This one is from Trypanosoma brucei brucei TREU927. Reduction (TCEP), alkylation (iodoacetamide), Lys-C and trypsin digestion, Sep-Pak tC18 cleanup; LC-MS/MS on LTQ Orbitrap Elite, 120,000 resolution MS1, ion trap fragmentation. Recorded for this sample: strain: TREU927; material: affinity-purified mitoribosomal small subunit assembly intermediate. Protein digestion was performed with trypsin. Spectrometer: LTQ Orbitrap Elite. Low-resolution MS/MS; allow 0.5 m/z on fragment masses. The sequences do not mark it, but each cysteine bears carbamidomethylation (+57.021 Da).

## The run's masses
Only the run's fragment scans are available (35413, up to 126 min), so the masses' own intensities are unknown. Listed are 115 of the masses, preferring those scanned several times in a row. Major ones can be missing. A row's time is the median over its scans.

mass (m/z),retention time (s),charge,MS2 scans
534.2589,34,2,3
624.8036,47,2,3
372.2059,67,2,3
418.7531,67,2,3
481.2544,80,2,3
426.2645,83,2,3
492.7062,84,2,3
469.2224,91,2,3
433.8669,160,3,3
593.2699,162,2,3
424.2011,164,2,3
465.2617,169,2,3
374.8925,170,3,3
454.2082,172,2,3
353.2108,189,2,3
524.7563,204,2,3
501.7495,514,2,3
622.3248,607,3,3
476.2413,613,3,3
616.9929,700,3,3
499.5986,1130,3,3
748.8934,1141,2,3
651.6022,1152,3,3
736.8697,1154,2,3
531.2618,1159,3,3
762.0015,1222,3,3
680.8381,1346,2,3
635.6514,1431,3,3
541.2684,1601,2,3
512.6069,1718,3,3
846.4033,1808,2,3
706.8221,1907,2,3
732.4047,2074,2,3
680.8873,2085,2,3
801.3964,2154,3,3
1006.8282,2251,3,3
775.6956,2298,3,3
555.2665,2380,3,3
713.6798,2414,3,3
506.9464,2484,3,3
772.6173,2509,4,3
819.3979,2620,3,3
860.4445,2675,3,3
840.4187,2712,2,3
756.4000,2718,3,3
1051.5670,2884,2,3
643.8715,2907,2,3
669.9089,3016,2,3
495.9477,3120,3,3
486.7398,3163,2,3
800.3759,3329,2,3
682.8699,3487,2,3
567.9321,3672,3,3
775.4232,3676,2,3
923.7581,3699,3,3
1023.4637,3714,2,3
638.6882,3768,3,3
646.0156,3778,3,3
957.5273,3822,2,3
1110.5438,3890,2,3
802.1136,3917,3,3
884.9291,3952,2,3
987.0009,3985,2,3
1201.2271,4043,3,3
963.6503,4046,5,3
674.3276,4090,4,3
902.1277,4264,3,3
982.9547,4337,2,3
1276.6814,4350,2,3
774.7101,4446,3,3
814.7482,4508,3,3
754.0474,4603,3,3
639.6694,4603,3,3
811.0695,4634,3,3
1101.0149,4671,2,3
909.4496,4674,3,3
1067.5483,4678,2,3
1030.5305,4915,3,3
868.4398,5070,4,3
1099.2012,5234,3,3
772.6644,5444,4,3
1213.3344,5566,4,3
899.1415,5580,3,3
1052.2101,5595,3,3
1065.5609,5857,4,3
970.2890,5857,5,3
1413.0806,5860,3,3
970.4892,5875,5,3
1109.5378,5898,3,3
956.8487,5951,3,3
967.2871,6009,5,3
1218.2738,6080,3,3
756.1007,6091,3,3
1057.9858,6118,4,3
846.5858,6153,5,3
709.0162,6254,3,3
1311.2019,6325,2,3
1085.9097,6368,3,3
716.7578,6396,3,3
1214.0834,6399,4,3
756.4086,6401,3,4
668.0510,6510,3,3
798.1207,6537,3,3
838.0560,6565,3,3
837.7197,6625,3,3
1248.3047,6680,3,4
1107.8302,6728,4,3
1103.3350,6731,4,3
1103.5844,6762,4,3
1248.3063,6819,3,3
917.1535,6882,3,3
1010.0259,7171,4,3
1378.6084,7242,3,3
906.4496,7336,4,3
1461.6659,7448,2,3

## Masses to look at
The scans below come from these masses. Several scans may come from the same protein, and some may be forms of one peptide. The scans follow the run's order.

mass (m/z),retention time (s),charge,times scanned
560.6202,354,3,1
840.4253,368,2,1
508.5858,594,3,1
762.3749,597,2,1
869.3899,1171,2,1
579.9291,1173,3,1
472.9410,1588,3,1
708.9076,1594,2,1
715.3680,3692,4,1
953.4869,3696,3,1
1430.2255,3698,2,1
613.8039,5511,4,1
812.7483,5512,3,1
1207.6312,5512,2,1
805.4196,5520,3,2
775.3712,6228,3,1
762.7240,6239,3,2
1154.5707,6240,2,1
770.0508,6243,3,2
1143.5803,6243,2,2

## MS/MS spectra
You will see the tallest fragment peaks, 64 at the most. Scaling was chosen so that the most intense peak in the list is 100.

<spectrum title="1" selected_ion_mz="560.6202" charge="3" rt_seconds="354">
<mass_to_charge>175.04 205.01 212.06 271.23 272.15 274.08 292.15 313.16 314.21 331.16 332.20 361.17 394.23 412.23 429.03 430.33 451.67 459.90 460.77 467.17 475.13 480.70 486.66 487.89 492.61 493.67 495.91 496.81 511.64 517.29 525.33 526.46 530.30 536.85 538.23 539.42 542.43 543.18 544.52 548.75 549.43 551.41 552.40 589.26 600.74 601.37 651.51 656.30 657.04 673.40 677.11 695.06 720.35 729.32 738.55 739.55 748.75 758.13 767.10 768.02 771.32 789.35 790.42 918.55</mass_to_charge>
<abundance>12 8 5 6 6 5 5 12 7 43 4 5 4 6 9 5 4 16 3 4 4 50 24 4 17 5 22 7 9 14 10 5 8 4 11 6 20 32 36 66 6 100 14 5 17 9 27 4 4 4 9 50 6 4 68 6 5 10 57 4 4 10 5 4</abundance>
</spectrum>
Sequence: FGSSTITQHTTTSRR (near certain, 99%)
From: Uncharacterized protein (Tb07.13M20.300, Q57YB5)
Interpreted peaks: y_1 = 175.04; b_2 = 205.01; b_3-H2O = 274.08; b_3 = 292.15; y_2-H2O = 313.16; y_2 = 331.16; b_9 2+ = 480.70; y_13 3+ = 492.61; y_14 3+ = 511.64; y_9 2+ = 544.52; y_10 2+ = 600.74; y_11 2+ = 651.51; y_12 2+ = 695.06; y_13 2+ = 738.55; y_14 2+ = 767.10

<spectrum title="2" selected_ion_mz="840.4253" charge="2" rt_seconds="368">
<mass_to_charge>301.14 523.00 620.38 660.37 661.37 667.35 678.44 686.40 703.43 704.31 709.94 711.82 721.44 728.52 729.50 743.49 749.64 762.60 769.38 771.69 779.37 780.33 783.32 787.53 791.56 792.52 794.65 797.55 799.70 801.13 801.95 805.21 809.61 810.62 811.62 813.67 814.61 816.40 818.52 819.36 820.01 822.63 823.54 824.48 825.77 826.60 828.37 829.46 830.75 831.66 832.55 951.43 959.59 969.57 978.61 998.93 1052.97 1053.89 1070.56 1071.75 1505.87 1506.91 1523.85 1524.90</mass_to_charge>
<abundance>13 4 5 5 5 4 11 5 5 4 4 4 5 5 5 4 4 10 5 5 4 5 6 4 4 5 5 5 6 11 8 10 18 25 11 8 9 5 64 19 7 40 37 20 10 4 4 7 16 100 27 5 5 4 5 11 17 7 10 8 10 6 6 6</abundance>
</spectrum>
Sequence: FGSSTITQHTTTSRR (very likely, 90%)
From: Uncharacterized protein (Tb07.13M20.300, Q57YB5)
Interpreted peaks: y_5 = 620.38; y_6-H2O = 703.43; y_6 = 721.44; b_8-NH3 = 805.21; b_8 = 822.63; precursor-H2O 2+ = 831.66; b_9 = 959.59; y_8-NH3 = 969.57; y_9-NH3 = 1070.56; y_9-NH3 M+1 = 1071.75; b_14 = 1505.87; b_14 M+1 = 1506.91

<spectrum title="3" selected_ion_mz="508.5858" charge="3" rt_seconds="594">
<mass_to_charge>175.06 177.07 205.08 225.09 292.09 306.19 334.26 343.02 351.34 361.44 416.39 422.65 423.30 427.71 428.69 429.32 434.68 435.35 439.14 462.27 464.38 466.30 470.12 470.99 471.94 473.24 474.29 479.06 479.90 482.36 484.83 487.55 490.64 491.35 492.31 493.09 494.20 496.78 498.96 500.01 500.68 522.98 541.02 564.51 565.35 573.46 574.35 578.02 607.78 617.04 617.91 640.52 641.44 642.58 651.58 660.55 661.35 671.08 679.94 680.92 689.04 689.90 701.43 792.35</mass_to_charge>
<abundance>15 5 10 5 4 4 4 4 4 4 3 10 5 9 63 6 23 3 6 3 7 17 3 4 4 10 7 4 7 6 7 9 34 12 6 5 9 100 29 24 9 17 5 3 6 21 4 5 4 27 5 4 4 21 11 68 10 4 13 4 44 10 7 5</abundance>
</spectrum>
Relative to scan 1, the neutral mass is about 156.10 Da lighter. Shared peaks include scan 1's b_2, b_3 and y_1. Moved by the same mass, divided by the ion's charge: scan 1's y_9 2+ to 466.30 (y_8 2+ here), y_10 2+ to 522.98 (y_9 2+ here), y_11 2+ to 573.46 (y_10 2+ here), y_12 2+ to 617.04 (y_11 2+ here), y_13 2+ to 660.55 (y_12 2+ here).
Sequence: FGSSTITQHTTTSR (near certain, 99%)
From: Uncharacterized protein (Tb07.13M20.300, Q57YB5)
Interpreted peaks: y_1 = 175.06; a_2 = 177.07; b_2 = 205.08; b_3 = 292.09; y_4 = 464.38; y_8 2+ = 466.30; y_9 2+ = 522.98; y_10 2+ = 573.46; y_11 2+ = 617.04; y_12 2+ = 660.55; y_13-H2O 2+ = 679.94; y_13 2+ = 689.04

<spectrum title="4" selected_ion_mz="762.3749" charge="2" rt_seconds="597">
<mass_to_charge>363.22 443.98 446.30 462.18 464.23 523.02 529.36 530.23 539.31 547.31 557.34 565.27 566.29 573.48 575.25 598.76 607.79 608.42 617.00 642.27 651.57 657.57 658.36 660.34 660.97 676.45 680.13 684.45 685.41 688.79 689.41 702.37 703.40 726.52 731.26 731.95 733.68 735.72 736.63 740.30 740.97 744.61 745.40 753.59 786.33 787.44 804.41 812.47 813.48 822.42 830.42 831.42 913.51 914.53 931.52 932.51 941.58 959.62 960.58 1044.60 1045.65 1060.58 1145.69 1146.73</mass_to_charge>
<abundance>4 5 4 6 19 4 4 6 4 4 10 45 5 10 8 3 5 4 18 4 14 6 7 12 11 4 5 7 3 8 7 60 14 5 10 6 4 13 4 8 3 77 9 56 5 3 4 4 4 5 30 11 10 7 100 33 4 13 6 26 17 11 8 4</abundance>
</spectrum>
Same neutral mass as scan 3, in a different charge state and at about the same time. Shared peaks include scan 3's y_4, y_10 2+, y_11 2+, y_12 2+ and y_13 2+.
Sequence: FGSSTITQHTTTSR (near certain, 99%)
From: Uncharacterized protein (Tb07.13M20.300, Q57YB5)
Interpreted peaks: y_3 = 363.22; y_4-H2O = 446.30; b_5-H2O = 462.18; y_4 = 464.23; y_5-H2O = 547.31; y_5 = 565.27; y_5 M+1 = 566.29; y_10 2+ = 573.48; b_6-H2O = 575.25; y_11 2+ = 617.00; y_12-H2O 2+ = 651.57; y_12 2+ = 660.34; b_7-H2O = 676.45; y_6-H2O = 684.45; y_13 2+ = 688.79; y_6 = 702.37; y_6 M+1 = 703.40; precursor-H2O 2+ = 753.59; b_8-H2O = 804.41; y_7-H2O = 812.47; b_8 = 822.42; y_7 = 830.42; y_7 M+1 = 831.42; y_8-H2O = 913.51; y_8 = 931.52; y_8 M+1 = 932.51; b_9 = 959.62; b_9 M+1 = 960.58; y_9 = 1044.60; y_9 M+1 = 1045.65; b_10 = 1060.58; y_10 = 1145.69; y_10 M+1 = 1146.73

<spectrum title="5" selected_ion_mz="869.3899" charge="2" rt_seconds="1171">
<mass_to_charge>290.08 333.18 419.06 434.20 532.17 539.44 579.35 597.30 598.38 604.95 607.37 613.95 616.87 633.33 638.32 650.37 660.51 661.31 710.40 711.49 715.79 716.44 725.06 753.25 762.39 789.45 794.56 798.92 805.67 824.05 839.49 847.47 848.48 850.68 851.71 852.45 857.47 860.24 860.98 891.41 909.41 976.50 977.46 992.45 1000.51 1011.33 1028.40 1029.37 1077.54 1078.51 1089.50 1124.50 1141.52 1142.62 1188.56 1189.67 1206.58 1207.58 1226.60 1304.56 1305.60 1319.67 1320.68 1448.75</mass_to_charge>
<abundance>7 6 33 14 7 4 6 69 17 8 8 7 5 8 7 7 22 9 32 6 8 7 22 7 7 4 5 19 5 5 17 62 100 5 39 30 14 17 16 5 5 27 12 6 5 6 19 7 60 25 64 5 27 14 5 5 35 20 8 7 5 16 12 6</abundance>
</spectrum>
Sequence: CEELETEHIYTSAR (near certain, 99%)
From: Uncharacterized protein (Tb07.13M20.300, Q57YB5)
Interpreted peaks: b_2 = 290.08; y_3 = 333.18; b_3 = 419.06; y_4 = 434.20; b_4 = 532.17; y_9 2+ = 539.44; y_5-H2O = 579.35; y_5 = 597.30; y_5 M+1 = 598.38; a_5 = 633.33; y_11 2+ = 660.51; y_6 = 710.40; y_6 M+1 = 711.49; y_12 2+ = 725.06; b_6 = 762.39; y_13 2+ = 789.45; y_7 = 847.47; precursor-H2O 2+ = 860.24; b_7 = 891.41; y_8 = 976.50; y_8 M+1 = 977.46; a_8 = 1000.51; b_8 = 1028.40; b_8 M+1 = 1029.37; y_9 = 1077.54; y_9 M+1 = 1078.51; b_9-NH3 = 1124.50; b_9 = 1141.52; b_9 M+1 = 1142.62; y_10-H2O = 1188.56; y_10 = 1206.58; y_10 M+1 = 1207.58; b_10 = 1304.56; b_10 M+1 = 1305.60; y_11 = 1319.67; y_11 M+1 = 1320.68; y_12 = 1448.75

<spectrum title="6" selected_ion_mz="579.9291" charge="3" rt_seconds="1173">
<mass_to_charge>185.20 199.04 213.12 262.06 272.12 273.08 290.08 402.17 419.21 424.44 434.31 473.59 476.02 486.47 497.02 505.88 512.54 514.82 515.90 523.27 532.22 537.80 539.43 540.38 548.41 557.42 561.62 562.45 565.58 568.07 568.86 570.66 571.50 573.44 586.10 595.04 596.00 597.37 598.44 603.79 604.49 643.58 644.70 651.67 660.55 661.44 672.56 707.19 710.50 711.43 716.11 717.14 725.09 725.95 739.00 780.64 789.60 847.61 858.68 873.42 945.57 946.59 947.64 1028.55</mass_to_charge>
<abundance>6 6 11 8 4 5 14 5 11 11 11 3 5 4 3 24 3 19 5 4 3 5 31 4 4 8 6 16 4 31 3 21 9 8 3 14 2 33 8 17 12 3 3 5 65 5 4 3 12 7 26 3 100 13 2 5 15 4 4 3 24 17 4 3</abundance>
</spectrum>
Same neutral mass as scan 5, at another charge and at about the same time. The peaks in common include scan 5's y_4, y_5, y_6, y_7, y_9 2+, y_11 2+, y_12 2+ and y_13 2+.
Sequence: CEELETEHIYTSAR (near certain, 99%)
From: Uncharacterized protein (Tb07.13M20.300, Q57YB5)
Interpreted peaks: a_2 = 262.06; b_2-H2O = 272.12; b_2 = 290.08; b_3 = 419.21; y_7 2+ = 424.44; y_4 = 434.31; b_8-H2O 2+ = 505.88; b_8 2+ = 514.82; b_4 = 532.22; y_9 2+ = 539.43; b_9-H2O 2+ = 562.45; y_10-H2O 2+ = 595.04; y_5 = 597.37; y_5 M+1 = 598.44; y_10 2+ = 603.79; y_11 2+ = 660.55; y_6 = 710.50; y_6 M+1 = 711.43; y_12-H2O 2+ = 716.11; y_12 2+ = 725.09; y_13 2+ = 789.60; y_7 = 847.61; b_7-H2O = 873.42; b_8 = 1028.55

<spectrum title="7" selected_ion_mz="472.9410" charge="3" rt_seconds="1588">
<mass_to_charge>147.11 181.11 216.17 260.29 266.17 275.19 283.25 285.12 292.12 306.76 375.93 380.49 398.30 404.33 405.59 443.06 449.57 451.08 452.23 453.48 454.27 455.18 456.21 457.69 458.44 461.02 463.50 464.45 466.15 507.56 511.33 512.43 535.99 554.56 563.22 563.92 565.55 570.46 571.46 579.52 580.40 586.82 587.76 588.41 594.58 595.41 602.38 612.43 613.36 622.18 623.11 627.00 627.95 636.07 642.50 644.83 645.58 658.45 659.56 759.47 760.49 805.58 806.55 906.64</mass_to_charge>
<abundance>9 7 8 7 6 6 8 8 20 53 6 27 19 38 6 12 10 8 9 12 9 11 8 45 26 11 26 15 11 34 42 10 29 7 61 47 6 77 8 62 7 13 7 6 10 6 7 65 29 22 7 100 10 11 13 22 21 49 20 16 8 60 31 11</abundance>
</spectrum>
Sequence: RQLLFFHAGSLK (near certain, 99%)
From: Uncharacterized protein (Tb07.13M20.300, Q57YB5)
Interpreted peaks: y_1 = 147.11; y_2 = 260.29; b_2 = 285.12; y_6 2+ = 306.76; y_7 2+ = 380.49; b_3 = 398.30; y_4 = 404.33; b_8 2+ = 507.56; b_4 = 511.33; b_4 M+1 = 512.43; b_9 2+ = 535.99; b_10-H2O 2+ = 570.46; b_10 2+ = 579.52; y_6 = 612.43; y_6 M+1 = 613.36; b_11-H2O 2+ = 627.00; b_11 2+ = 636.07; b_5 = 658.45; b_5 M+1 = 659.56; y_7 = 759.47; y_7 M+1 = 760.49; b_6 = 805.58; b_6 M+1 = 806.55; y_8 = 906.64

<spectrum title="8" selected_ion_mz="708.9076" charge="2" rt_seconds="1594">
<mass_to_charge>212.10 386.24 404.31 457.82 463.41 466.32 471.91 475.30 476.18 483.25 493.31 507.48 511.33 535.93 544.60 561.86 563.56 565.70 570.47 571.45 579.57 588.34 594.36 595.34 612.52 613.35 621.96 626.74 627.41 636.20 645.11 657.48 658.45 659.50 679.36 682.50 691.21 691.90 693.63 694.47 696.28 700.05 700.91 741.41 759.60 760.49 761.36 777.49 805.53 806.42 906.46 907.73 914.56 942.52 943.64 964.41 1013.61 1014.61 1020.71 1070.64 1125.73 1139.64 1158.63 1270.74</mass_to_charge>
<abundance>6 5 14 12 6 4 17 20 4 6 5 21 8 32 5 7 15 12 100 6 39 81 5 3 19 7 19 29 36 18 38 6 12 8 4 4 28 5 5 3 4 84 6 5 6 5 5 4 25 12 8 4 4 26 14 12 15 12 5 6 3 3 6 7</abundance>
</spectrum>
The same neutral mass as scan 7, in a different charge state and at about the same time. The peaks in common include scan 7's b_8 2+, b_9 2+, b_10 2+, b_11 2+, y_4, y_6, y_7 and y_8.
Sequence: RQLLFFHAGSLK (near certain, 99%)
From: Uncharacterized protein (Tb07.13M20.300, Q57YB5)
Interpreted peaks: y_4-H2O = 386.24; y_4 = 404.31; b_7 2+ = 471.91; y_5 = 475.30; y_5 M+1 = 476.18; b_4-H2O = 493.31; b_8 2+ = 507.48; b_4 = 511.33; b_9 2+ = 535.93; b_10-H2O 2+ = 570.47; b_10 2+ = 579.57; y_6-H2O = 594.36; y_6 = 612.52; y_6 M+1 = 613.35; y_11-H2O 2+ = 621.96; b_11 2+ = 636.20; b_5 = 658.45; precursor-H2O 2+ = 700.05; y_7-H2O = 741.41; y_7 = 759.60; a_6 = 777.49; b_6 = 805.53; b_6 M+1 = 806.42; y_8 = 906.46; a_7 = 914.56; b_7 = 942.52; b_7 M+1 = 943.64; b_8 = 1013.61; b_9 = 1070.64; b_10-H2O = 1139.64; b_11 = 1270.74

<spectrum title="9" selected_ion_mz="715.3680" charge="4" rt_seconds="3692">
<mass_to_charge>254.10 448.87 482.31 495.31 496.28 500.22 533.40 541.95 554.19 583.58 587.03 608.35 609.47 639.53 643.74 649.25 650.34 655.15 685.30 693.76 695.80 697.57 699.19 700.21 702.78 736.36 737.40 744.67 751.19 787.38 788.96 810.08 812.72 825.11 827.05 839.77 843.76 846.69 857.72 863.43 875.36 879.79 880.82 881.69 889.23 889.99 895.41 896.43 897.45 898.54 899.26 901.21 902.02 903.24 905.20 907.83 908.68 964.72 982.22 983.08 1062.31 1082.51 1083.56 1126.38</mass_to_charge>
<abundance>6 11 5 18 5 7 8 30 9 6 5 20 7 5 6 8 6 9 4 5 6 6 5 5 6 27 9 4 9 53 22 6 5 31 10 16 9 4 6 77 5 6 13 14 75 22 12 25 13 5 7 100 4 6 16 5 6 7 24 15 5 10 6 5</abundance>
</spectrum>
Sequence: GTLDLGAGVLRPHFNEVWCQLNYAK (near certain, 99%)
From: Uncharacterized protein (Tb07.13M20.300, Q57YB5)
Interpreted peaks: b_3-H2O = 254.10; y_7 2+ = 448.87; b_5-H2O = 482.31; y_4 = 495.31; y_4 M+1 = 496.28; b_5 = 500.22; y_8 2+ = 541.95; y_5 = 608.35; y_5 M+1 = 609.47; b_18 3+ or y_15 3+ = 655.15; b_8 = 685.30; y_6 = 736.36; y_6 M+1 = 737.40; b_20 3+ = 751.19; y_20 3+ = 787.38; b_21 3+ = 788.96; y_21 3+ = 825.11; b_22 3+ = 827.05; b_16 2+ = 839.77; y_22 3+ = 863.43; b_17 2+ = 889.23; y_7 = 896.43; y_23 3+ = 901.21; b_18 2+ = 982.22; y_8 = 1082.51; y_8 M+1 = 1083.56

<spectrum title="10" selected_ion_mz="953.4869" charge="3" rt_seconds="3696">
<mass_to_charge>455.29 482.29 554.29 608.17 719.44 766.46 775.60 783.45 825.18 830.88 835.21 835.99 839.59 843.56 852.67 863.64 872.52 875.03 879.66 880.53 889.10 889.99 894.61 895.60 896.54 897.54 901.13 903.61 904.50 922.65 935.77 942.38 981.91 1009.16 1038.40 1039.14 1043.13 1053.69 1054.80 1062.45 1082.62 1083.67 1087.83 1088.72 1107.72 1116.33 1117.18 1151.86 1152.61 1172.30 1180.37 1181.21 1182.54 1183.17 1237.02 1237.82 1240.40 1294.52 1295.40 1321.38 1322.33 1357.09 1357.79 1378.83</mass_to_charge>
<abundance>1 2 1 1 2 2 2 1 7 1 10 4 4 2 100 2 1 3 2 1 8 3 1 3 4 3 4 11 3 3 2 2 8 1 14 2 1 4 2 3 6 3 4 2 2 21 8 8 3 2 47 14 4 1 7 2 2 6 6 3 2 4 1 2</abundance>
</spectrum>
Same neutral mass as scan 9, at another charge and at about the same time. Recurring here: that scan's b_16 2+, b_17 2+, y_7 and y_8.
Sequence: GTLDLGAGVLRPHFNEVWCQLNYAK (near certain, 99%)
From: Uncharacterized protein (Tb07.13M20.300, Q57YB5)
Interpreted peaks: b_16 2+ = 839.59; b_17 2+ = 889.10; y_7 = 896.54; y_14 2+ = 903.61; y_16 2+ = 1038.40; b_11 = 1053.69; b_11 M+1 = 1054.80; y_8 = 1082.62; y_8 M+1 = 1083.67; y_17 2+ = 1087.83; y_18 2+ = 1116.33; y_19 2+ = 1151.86; y_20 2+ = 1180.37; y_21 2+ = 1237.02; y_22 2+ = 1294.52; b_23 2+ = 1321.38

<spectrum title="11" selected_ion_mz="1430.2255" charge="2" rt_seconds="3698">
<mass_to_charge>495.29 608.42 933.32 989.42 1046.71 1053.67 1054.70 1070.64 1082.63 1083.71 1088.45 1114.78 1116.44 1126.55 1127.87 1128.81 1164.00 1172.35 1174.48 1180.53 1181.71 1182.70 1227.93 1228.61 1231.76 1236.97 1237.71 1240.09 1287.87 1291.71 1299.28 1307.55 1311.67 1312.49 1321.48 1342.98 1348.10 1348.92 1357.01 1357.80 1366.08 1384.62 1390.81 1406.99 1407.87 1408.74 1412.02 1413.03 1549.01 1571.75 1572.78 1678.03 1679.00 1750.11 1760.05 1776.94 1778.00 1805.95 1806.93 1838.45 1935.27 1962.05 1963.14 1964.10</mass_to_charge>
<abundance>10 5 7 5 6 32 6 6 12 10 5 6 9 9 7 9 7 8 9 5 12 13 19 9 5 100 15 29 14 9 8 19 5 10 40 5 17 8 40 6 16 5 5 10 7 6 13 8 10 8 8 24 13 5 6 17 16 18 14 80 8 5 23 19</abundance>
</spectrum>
Sequence: GTLDLGAGVLRPHFNEVWCQLNYAK selected as M+1 (toss-up, 40%); alternatively GTLDLGAGVLRPHFNEVWCQ(+0.98)LNYAK (long shot, 35%); alternatively GTLDLGAGVLRPHFN(+0.98)EVWCQLNYAK (long shot, 20%)
From: Uncharacterized protein (Tb07.13M20.300, Q57YB5)
Interpreted peaks (top candidate): y_4 = 495.29; y_5 = 608.42; b_11 = 1053.67; b_11 M+1 = 1054.70; y_8 = 1082.63; y_8 M+1 = 1083.71; y_18 2+ = 1116.44; y_9 = 1181.71; b_21 2+ = 1182.70; y_21-H2O 2+ = 1227.93; y_21 2+ = 1236.97; b_13 = 1287.87; b_23 2+ = 1321.48; b_24 2+ = 1357.01; b_15 = 1549.01; y_12 = 1571.75; y_12 M+1 = 1572.78; b_16 = 1678.03; b_16 M+1 = 1679.00; b_17-NH3 = 1760.05; b_17 = 1776.94; b_17 M+1 = 1778.00; y_14 = 1805.95; y_14 M+1 = 1806.93; y_15 = 1962.05; b_18 = 1963.14; b_18 M+1 = 1964.10

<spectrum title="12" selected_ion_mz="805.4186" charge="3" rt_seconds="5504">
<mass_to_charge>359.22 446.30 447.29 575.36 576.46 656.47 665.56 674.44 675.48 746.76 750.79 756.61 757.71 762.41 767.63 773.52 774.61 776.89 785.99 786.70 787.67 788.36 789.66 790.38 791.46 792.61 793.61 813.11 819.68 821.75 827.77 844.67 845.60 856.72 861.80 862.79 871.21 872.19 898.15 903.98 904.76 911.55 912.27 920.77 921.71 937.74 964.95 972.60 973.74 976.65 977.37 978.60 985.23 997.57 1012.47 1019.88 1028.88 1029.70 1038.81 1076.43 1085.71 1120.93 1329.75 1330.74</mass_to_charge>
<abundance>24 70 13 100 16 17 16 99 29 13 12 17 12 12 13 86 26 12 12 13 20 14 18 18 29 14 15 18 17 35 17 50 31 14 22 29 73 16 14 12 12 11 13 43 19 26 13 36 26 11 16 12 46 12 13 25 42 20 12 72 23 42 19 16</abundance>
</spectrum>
Sequence: KLYDTTSYEEVIQAVVESIAR (very likely, 90%)
From: Uncharacterized protein (Tb07.13M20.300, Q57YB5)
Interpreted peaks: y_3 = 359.22; y_4 = 446.30; y_4 M+1 = 447.29; y_5 = 575.36; y_5 M+1 = 576.46; b_11-H2O 2+ or y_6-H2O = 656.47; b_11 2+ = 665.56; y_6 = 674.44; y_6 M+1 = 675.48; y_7 = 773.52; y_7 M+1 = 774.61; b_13-H2O 2+ = 776.89; b_13 2+ = 785.99; b_7-H2O = 791.46; b_7-H2O M+1 = 792.61; b_14 2+ = 821.75; y_8 = 844.67; y_8 M+1 = 845.60; b_15 2+ = 871.21; b_16-H2O 2+ = 911.55; b_16 2+ = 920.77; y_9 = 972.60; y_9 M+1 = 973.74; b_17 2+ = 985.23; b_18 2+ = 1028.88; y_10 = 1085.71; b_20 2+ = 1120.93; b_11 = 1329.75; b_11 M+1 = 1330.74

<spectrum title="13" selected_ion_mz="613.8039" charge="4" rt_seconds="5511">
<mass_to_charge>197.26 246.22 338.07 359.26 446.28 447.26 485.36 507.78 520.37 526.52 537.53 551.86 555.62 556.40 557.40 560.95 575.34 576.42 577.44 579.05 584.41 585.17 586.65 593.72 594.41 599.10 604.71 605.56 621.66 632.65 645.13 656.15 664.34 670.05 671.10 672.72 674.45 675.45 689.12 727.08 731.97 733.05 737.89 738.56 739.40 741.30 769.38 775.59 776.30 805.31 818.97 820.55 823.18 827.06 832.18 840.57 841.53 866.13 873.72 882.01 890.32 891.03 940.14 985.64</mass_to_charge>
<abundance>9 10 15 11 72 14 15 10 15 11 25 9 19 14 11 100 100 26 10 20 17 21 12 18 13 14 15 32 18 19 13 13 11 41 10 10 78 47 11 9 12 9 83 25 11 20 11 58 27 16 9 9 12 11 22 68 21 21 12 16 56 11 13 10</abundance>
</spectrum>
Against scan 12, the neutral mass is about 37.95 Da heavier. Recurring here: scan 12's y_3, y_4, y_5 and y_6. Shifted by that mass, divided by the ion's charge: that scan's b_14 2+ to 840.57, b_15 2+ to 890.32.
Sequence: KLYDTTSYEEVIQAVVESIAR, carrying a calcium ion in place of two protons (+37.947 Da) at an undetermined site (very likely, 90%)
From: Uncharacterized protein (Tb07.13M20.300, Q57YB5)
Interpreted peaks: y_2 = 246.22; y_3 = 359.26; y_4 = 446.28; y_4 M+1 = 447.26; b_4 = 520.37; y_5 = 575.34; y_5 M+1 = 576.42; y_6 = 674.45; y_13 2+ or b_12 2+ = 741.30; b_14 2+ = 840.57; y_15 2+ = 866.13; b_15 2+ = 890.32

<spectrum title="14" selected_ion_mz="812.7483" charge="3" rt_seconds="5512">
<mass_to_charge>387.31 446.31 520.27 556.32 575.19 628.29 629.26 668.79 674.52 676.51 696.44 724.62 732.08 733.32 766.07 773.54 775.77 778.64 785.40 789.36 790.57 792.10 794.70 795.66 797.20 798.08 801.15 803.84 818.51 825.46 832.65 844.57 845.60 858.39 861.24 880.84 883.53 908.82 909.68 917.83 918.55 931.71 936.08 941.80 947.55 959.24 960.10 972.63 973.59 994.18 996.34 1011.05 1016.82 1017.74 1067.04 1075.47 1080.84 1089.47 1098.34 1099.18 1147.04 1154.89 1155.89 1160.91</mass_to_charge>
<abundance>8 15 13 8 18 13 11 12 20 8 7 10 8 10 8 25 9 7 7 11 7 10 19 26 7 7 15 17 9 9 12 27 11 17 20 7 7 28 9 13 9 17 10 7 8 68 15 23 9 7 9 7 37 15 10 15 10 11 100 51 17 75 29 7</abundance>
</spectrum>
Against scan 12, the neutral mass is about 21.99 Da heavier. The peaks in common include scan 12's y_4, y_6, y_7, y_8 and y_9. Shifted by that mass, divided by the ion's charge: that scan's b_11 2+ to 676.51, b_13 2+ to 797.20, b_14 2+ to 832.65, b_16 2+ to 931.71, b_17 2+ to 996.34.
Sequence: KLYDTTSYEEVIQAVVESIAR plus a sodium ion in place of a proton (+21.982 Da), site not determined (very likely, 90%)
From: Uncharacterized protein (Tb07.13M20.300, Q57YB5)
Interpreted peaks: b_3-H2O or y_7 2+ = 387.31; y_4 = 446.31; b_4 = 520.27; y_6 = 674.52; b_11 2+ = 676.51; y_13 2+ or b_12 2+ = 733.32; y_7 = 773.54; b_13 2+ = 797.20; b_14 2+ = 832.65; y_8 = 844.57; y_8 M+1 = 845.60; y_16 2+ = 908.82; b_16 2+ = 931.71; y_17 2+ = 959.24; y_9 = 972.63; y_9 M+1 = 973.59; b_17 2+ = 996.34; y_18 2+ = 1016.82; y_19 2+ = 1098.34; y_20 2+ = 1154.89

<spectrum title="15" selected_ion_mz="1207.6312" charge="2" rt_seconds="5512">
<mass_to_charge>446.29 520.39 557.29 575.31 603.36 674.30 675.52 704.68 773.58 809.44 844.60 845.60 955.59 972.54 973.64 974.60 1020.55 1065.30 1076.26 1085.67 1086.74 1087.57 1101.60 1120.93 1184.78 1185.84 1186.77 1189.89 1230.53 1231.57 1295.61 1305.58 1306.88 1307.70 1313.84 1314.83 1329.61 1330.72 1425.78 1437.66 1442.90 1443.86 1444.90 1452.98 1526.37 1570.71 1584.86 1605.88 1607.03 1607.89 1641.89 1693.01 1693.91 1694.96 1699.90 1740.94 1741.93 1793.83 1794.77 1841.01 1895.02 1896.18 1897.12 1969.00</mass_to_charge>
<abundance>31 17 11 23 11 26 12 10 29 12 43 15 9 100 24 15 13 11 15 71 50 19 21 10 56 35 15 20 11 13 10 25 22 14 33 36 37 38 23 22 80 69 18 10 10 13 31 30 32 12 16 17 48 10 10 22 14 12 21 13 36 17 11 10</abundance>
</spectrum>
The same neutral mass as scan 12, in a different charge state and at about the same time. The peaks in common include that scan's b_11, y_4, y_5, y_6, y_7, y_8 and y_10.
Sequence: KLYDTTSYEEVIQAVVESIAR (near certain, 99%)
From: Uncharacterized protein (Tb07.13M20.300, Q57YB5)
Interpreted peaks: y_4 = 446.29; b_4 = 520.39; y_5-H2O = 557.29; y_5 = 575.31; b_5-H2O = 603.36; y_6 = 674.30; y_7 = 773.58; b_7 = 809.44; y_8 = 844.60; y_8 M+1 = 845.60; y_9-NH3 or b_8-NH3 = 955.59; y_9 or b_8 = 972.54; y_10 = 1085.67; y_10 M+1 = 1086.74; b_9 = 1101.60; y_11 = 1184.78; y_11 M+1 = 1185.84; b_10 = 1230.53; y_12 = 1313.84; b_11 = 1329.61; b_11 M+1 = 1330.72; y_13-NH3 or b_12-NH3 = 1425.78; y_13 = 1442.90; y_13 M+1 = 1443.86; b_13 = 1570.71; y_14 = 1605.88; y_14 M+1 = 1607.03; b_14 = 1641.89; y_15 = 1693.01; b_15 = 1740.94; b_15 M+1 = 1741.93; y_16 = 1793.83; y_17 = 1895.02; y_17 M+1 = 1896.18; b_17 = 1969.00

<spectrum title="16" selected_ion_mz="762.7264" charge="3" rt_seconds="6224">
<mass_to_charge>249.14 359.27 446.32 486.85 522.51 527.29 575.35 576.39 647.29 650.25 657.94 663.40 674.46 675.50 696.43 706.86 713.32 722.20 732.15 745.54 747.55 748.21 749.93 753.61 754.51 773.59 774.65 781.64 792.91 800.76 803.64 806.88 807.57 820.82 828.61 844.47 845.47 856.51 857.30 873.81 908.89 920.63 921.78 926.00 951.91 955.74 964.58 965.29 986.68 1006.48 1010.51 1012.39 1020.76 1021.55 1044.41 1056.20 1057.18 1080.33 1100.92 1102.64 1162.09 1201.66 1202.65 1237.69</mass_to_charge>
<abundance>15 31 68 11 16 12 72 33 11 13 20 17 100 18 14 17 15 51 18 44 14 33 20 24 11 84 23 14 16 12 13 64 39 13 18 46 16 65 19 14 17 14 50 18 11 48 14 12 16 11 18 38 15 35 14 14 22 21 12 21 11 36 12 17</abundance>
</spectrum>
Relative to scan 12, the neutral mass is about 128.08 Da lighter. Recurring here: that scan's y_3, y_4, y_5, y_6 and y_7. Shifted by that mass, divided by the ion's charge: scan 12's b_11 to 1201.66 (b_10 here), b_15 2+ to 806.88 (b_14 2+ here), b_16 2+ to 856.51 (b_15 2+ here), b_18 2+ to 964.58 (b_17 2+ here).
Sequence: LYDTTSYEEVIQAVVESIAR (very likely, 90%)
From: Uncharacterized protein (Tb07.13M20.300, Q57YB5)
Interpreted peaks: a_2 = 249.14; y_3 = 359.27; y_4 = 446.32; y_9 2+ = 486.85; y_5 = 575.35; y_5 M+1 = 576.39; b_6-H2O = 663.40; y_6 = 674.46; y_6 M+1 = 675.50; y_13 2+ or b_12 2+ = 722.20; y_7 = 773.59; y_7 M+1 = 774.65; y_14 2+ = 803.64; b_14 2+ = 806.88; b_7 or y_8 = 844.47; b_15 2+ = 856.51; b_17-H2O 2+ = 955.74; b_17 2+ = 964.58; b_9 = 1102.64; b_10 = 1201.66; b_10 M+1 = 1202.65

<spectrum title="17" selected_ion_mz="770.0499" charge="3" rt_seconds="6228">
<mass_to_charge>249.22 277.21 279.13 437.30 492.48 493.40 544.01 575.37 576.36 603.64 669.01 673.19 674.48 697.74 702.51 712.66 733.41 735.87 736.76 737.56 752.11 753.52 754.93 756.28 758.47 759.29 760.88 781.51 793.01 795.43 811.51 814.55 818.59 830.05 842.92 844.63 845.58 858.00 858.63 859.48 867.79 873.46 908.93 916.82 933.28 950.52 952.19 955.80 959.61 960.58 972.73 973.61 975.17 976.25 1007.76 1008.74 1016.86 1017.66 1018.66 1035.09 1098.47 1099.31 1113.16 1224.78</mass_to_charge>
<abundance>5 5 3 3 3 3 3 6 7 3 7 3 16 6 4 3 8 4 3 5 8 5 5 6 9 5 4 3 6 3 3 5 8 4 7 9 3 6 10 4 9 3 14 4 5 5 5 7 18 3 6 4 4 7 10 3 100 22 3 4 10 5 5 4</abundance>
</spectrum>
Sequence: no confident match

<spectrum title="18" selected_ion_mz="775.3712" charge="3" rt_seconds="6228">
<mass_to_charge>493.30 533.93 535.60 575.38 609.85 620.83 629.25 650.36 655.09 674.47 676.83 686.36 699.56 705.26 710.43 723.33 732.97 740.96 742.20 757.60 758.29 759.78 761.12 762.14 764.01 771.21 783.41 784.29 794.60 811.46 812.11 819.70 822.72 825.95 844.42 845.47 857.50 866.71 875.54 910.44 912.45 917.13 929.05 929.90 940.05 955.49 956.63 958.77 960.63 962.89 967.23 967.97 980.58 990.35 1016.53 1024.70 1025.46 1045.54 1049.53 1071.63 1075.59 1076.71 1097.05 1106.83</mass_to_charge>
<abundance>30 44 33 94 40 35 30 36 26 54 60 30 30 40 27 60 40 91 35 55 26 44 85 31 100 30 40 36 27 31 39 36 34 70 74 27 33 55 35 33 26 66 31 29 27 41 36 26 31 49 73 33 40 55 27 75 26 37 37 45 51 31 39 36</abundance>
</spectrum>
Sequence: LYDTTSYEEVIQAVVESIAR with a calcium ion in place of two protons (+37.947 Da) (unlocalised) (toss-up, 40%)
From: Uncharacterized protein (Tb07.13M20.300, Q57YB5), if the peptide is right
Interpreted peaks: b_4 = 493.30; y_5 = 575.38; y_6 = 674.47; b_11 2+ or y_12 2+ = 676.83; y_13 2+ or b_12 2+ = 740.96; y_14 2+ = 822.72; b_14 2+ = 825.95; b_7 or y_8 = 844.42; b_15 2+ = 875.54; b_16 2+ = 940.05; y_17 2+ = 967.23; y_18 2+ = 1024.70; b_19 2+ = 1075.59

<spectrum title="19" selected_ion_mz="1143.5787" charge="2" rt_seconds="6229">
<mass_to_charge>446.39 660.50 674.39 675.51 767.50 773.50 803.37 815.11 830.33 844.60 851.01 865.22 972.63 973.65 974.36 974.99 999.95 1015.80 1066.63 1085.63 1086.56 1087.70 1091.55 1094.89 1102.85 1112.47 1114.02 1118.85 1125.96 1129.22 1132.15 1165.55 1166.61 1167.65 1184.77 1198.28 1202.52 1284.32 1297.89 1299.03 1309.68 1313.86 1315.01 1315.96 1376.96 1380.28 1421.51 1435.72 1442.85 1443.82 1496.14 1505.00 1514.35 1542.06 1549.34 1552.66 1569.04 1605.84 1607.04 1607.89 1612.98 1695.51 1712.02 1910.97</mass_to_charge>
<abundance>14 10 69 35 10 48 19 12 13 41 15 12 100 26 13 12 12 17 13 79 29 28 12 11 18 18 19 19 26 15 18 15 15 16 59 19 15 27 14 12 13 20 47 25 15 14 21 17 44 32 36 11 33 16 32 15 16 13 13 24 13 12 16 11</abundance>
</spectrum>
The same neutral mass as scan 16, in a different charge state and at about the same time. Recurring here: scan 16's y_4, y_6 and y_7.
Sequence: LYDTTSYEEVIQAVVESIAR (near certain, 99%)
From: Uncharacterized protein (Tb07.13M20.300, Q57YB5)
Interpreted peaks: y_4 = 446.39; y_6 = 674.39; y_6 M+1 = 675.51; y_7 = 773.50; y_8 = 844.60; y_9 = 972.63; y_10 = 1085.63; y_10 M+1 = 1086.56; y_11 = 1184.77; y_12 = 1313.86; y_13 = 1442.85; y_13 M+1 = 1443.82; y_14 = 1605.84; b_14 = 1612.98; b_15 = 1712.02; b_17-NH3 = 1910.97

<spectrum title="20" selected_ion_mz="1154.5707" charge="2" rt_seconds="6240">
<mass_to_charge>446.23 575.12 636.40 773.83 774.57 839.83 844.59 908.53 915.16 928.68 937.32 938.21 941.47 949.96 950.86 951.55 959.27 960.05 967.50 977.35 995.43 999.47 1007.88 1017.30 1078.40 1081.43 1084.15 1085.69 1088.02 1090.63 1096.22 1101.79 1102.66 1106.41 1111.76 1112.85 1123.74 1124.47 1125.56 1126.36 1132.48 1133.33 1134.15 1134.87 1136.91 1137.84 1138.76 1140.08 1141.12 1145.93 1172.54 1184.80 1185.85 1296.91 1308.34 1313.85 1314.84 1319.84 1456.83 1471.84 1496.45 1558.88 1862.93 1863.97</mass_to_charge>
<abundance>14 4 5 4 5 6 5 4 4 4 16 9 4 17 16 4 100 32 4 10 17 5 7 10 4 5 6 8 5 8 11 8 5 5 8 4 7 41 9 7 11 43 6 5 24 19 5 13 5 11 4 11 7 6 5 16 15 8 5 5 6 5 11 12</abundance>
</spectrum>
Sequence: not identified

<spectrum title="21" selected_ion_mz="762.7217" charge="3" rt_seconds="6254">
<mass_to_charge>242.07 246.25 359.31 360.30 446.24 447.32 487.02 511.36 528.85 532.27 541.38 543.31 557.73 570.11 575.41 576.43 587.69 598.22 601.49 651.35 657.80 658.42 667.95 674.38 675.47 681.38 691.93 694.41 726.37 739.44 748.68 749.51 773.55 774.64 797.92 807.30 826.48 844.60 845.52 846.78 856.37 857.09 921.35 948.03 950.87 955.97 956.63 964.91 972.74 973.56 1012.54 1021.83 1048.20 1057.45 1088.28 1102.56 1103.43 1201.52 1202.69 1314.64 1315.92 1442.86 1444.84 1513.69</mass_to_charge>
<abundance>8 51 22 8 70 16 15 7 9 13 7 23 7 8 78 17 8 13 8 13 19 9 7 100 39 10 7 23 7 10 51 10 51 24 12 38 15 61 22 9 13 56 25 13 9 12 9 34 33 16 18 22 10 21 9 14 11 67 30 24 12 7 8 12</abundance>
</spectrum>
Same neutral mass as scan 19, at another charge and at about the same time. Recurring here: scan 19's y_4, y_6, y_7, y_8 and y_9.
Sequence: LYDTTSYEEVIQAVVESIAR (near certain, 99%)
From: Uncharacterized protein (Tb07.13M20.300, Q57YB5)
Interpreted peaks: y_2 = 246.25; y_3 = 359.31; y_4 = 446.24; y_4 M+1 = 447.32; y_9 2+ = 487.02; y_10 2+ = 543.31; y_5 = 575.41; y_5 M+1 = 576.43; b_10 2+ = 601.49; y_12 2+ or b_11 2+ = 657.80; y_6 = 674.38; y_6 M+1 = 675.47; b_6 = 681.38; b_13-H2O 2+ = 748.68; y_7 = 773.55; y_7 M+1 = 774.64; b_14-H2O 2+ = 797.92; b_14 2+ = 807.30; b_7-H2O or y_8-H2O = 826.48; y_8 = 844.60; y_8 M+1 = 845.52; b_15 2+ = 856.37; b_16 2+ = 921.35; y_17 2+ = 948.03; b_17 2+ = 964.91; y_9 = 972.74; b_9 = 1102.56; b_9 M+1 = 1103.43; b_10 = 1201.52; b_10 M+1 = 1202.69; b_11 = 1314.64; b_13 = 1513.69

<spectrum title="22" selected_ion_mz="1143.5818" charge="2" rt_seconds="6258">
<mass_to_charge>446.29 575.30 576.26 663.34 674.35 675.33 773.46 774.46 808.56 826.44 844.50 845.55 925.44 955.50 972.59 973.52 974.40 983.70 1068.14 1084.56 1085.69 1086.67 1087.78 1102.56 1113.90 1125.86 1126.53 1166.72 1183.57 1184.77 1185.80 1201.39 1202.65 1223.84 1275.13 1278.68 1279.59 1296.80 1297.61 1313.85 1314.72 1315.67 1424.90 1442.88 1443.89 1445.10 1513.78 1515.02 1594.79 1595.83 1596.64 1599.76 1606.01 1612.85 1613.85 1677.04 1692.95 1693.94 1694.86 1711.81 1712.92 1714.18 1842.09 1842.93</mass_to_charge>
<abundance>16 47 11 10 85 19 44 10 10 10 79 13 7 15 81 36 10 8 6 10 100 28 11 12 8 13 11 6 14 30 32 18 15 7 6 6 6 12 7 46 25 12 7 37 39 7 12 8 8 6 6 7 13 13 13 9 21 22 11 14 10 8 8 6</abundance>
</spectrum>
The same neutral mass as scan 21, at another charge and at about the same time. Recurring here: scan 21's b_9, b_11, b_13, y_4, y_5, y_6, y_7 and y_9.
Sequence: LYDTTSYEEVIQAVVESIAR (near certain, 99%)
From: Uncharacterized protein (Tb07.13M20.300, Q57YB5)
Interpreted peaks: y_4 = 446.29; y_5 = 575.30; b_6-H2O = 663.34; y_6 = 674.35; y_6 M+1 = 675.33; y_7 = 773.46; y_7 M+1 = 774.46; b_7-H2O = 826.44; y_8 or b_7 = 844.50; b_8-H2O = 955.50; y_9 = 972.59; b_9-H2O = 1084.56; y_10 = 1085.69; y_10 M+1 = 1086.67; b_9 = 1102.56; y_11-H2O = 1166.72; b_10-H2O = 1183.57; y_11 = 1184.77; y_12-NH3 = 1296.80; y_12-NH3 M+1 = 1297.61; y_12 = 1313.85; b_11 = 1314.72; b_11 M+1 = 1315.67; y_13-H2O = 1424.90; y_13 = 1442.88; y_13 M+1 = 1443.89; b_13 = 1513.78; b_14-H2O = 1594.79; y_14 = 1606.01; b_14 = 1612.85; b_14 M+1 = 1613.85; y_15 = 1692.95; b_15 = 1711.81; b_15 M+1 = 1712.92

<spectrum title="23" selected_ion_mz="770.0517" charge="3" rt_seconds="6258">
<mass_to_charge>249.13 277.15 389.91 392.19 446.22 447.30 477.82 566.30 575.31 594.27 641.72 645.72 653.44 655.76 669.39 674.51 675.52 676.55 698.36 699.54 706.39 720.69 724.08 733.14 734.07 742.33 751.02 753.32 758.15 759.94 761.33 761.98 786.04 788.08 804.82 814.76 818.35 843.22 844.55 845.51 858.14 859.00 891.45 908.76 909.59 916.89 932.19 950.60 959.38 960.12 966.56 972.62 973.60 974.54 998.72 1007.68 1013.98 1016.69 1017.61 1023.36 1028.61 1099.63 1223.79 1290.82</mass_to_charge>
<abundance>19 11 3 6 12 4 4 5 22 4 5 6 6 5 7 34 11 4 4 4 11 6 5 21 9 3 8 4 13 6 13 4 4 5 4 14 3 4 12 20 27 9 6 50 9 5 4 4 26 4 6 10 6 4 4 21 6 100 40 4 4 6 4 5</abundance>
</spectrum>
Relative to scan 16, the neutral mass is about 21.98 Da heavier. Shared peaks include scan 16's y_4, y_5 and y_6. Shifted by that mass, divided by the ion's charge: scan 16's y_14 2+ to 814.76.
Sequence: LYDTTSYEEVIQAVVESIAR and a sodium ion in place of a proton (+21.982 Da), position not fixed by the fragments (very likely, 90%)
From: Uncharacterized protein (Tb07.13M20.300, Q57YB5)
Interpreted peaks: a_2 = 249.13; b_2 = 277.15; b_3 = 392.19; y_4 = 446.22; y_4 M+1 = 447.30; y_5 = 575.31; b_5 = 594.27; y_6 = 674.51; y_6 M+1 = 675.52; y_13 2+ or b_12 2+ = 733.14; y_14 2+ = 814.76; y_8 = 844.55; y_15 2+ = 858.14; y_16 2+ = 908.76; b_16 2+ = 932.19; y_17 2+ = 959.38; y_9 = 972.62; y_18-H2O 2+ = 1007.68; y_18 2+ = 1016.69

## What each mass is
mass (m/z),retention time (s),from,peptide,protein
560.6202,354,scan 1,FGSSTITQHTTTSRR,Tb07.13M20.300
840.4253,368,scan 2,FGSSTITQHTTTSRR,Tb07.13M20.300
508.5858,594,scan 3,FGSSTITQHTTTSR,Tb07.13M20.300
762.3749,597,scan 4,FGSSTITQHTTTSR,Tb07.13M20.300
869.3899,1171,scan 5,CEELETEHIYTSAR,Tb07.13M20.300
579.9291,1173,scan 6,CEELETEHIYTSAR,Tb07.13M20.300
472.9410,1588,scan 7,RQLLFFHAGSLK,Tb07.13M20.300
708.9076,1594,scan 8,RQLLFFHAGSLK,Tb07.13M20.300
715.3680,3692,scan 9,GTLDLGAGVLRPHFNEVWCQLNYAK,Tb07.13M20.300
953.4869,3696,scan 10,GTLDLGAGVLRPHFNEVWCQLNYAK,Tb07.13M20.300
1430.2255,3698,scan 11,GTLDLGAGVLRPHFNEVWCQLNYAK selected as M+1 (uncertain),Tb07.13M20.300
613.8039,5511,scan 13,KLYDTTSYEEVIQAVVESIAR + a calcium ion in place of two protons (+37.947 Da) (site open),Tb07.13M20.300
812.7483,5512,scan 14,KLYDTTSYEEVIQAVVESIAR with a sodium ion in place of a proton (+21.982 Da) (unlocalised),Tb07.13M20.300
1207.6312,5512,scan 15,KLYDTTSYEEVIQAVVESIAR,Tb07.13M20.300
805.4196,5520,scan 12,KLYDTTSYEEVIQAVVESIAR,Tb07.13M20.300
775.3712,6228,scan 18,LYDTTSYEEVIQAVVESIAR + a calcium ion in place of two protons (+37.947 Da) (site open) (only a guess),"Tb07.13M20.300, if the peptide is right"
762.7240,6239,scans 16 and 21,LYDTTSYEEVIQAVVESIAR,Tb07.13M20.300
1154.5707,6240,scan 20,no label,-
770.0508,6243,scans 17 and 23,LYDTTSYEEVIQAVVESIAR with a sodium ion in place of a proton (+21.982 Da) (unlocalised),Tb07.13M20.300
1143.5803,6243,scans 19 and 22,LYDTTSYEEVIQAVVESIAR,Tb07.13M20.300

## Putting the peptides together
- Scans 1, 2, 3, 4, 5, 6, 7, 8, 9, 10, 11, 12, 13, 14, 15, 16, 19, 21, 22 and 23: 7 peptides of Uncharacterized protein (Tb07.13M20.300, Q57YB5). These scans cover residues 388-401 and 412-483 of its 1165 residues. Scan 18 may belong here too.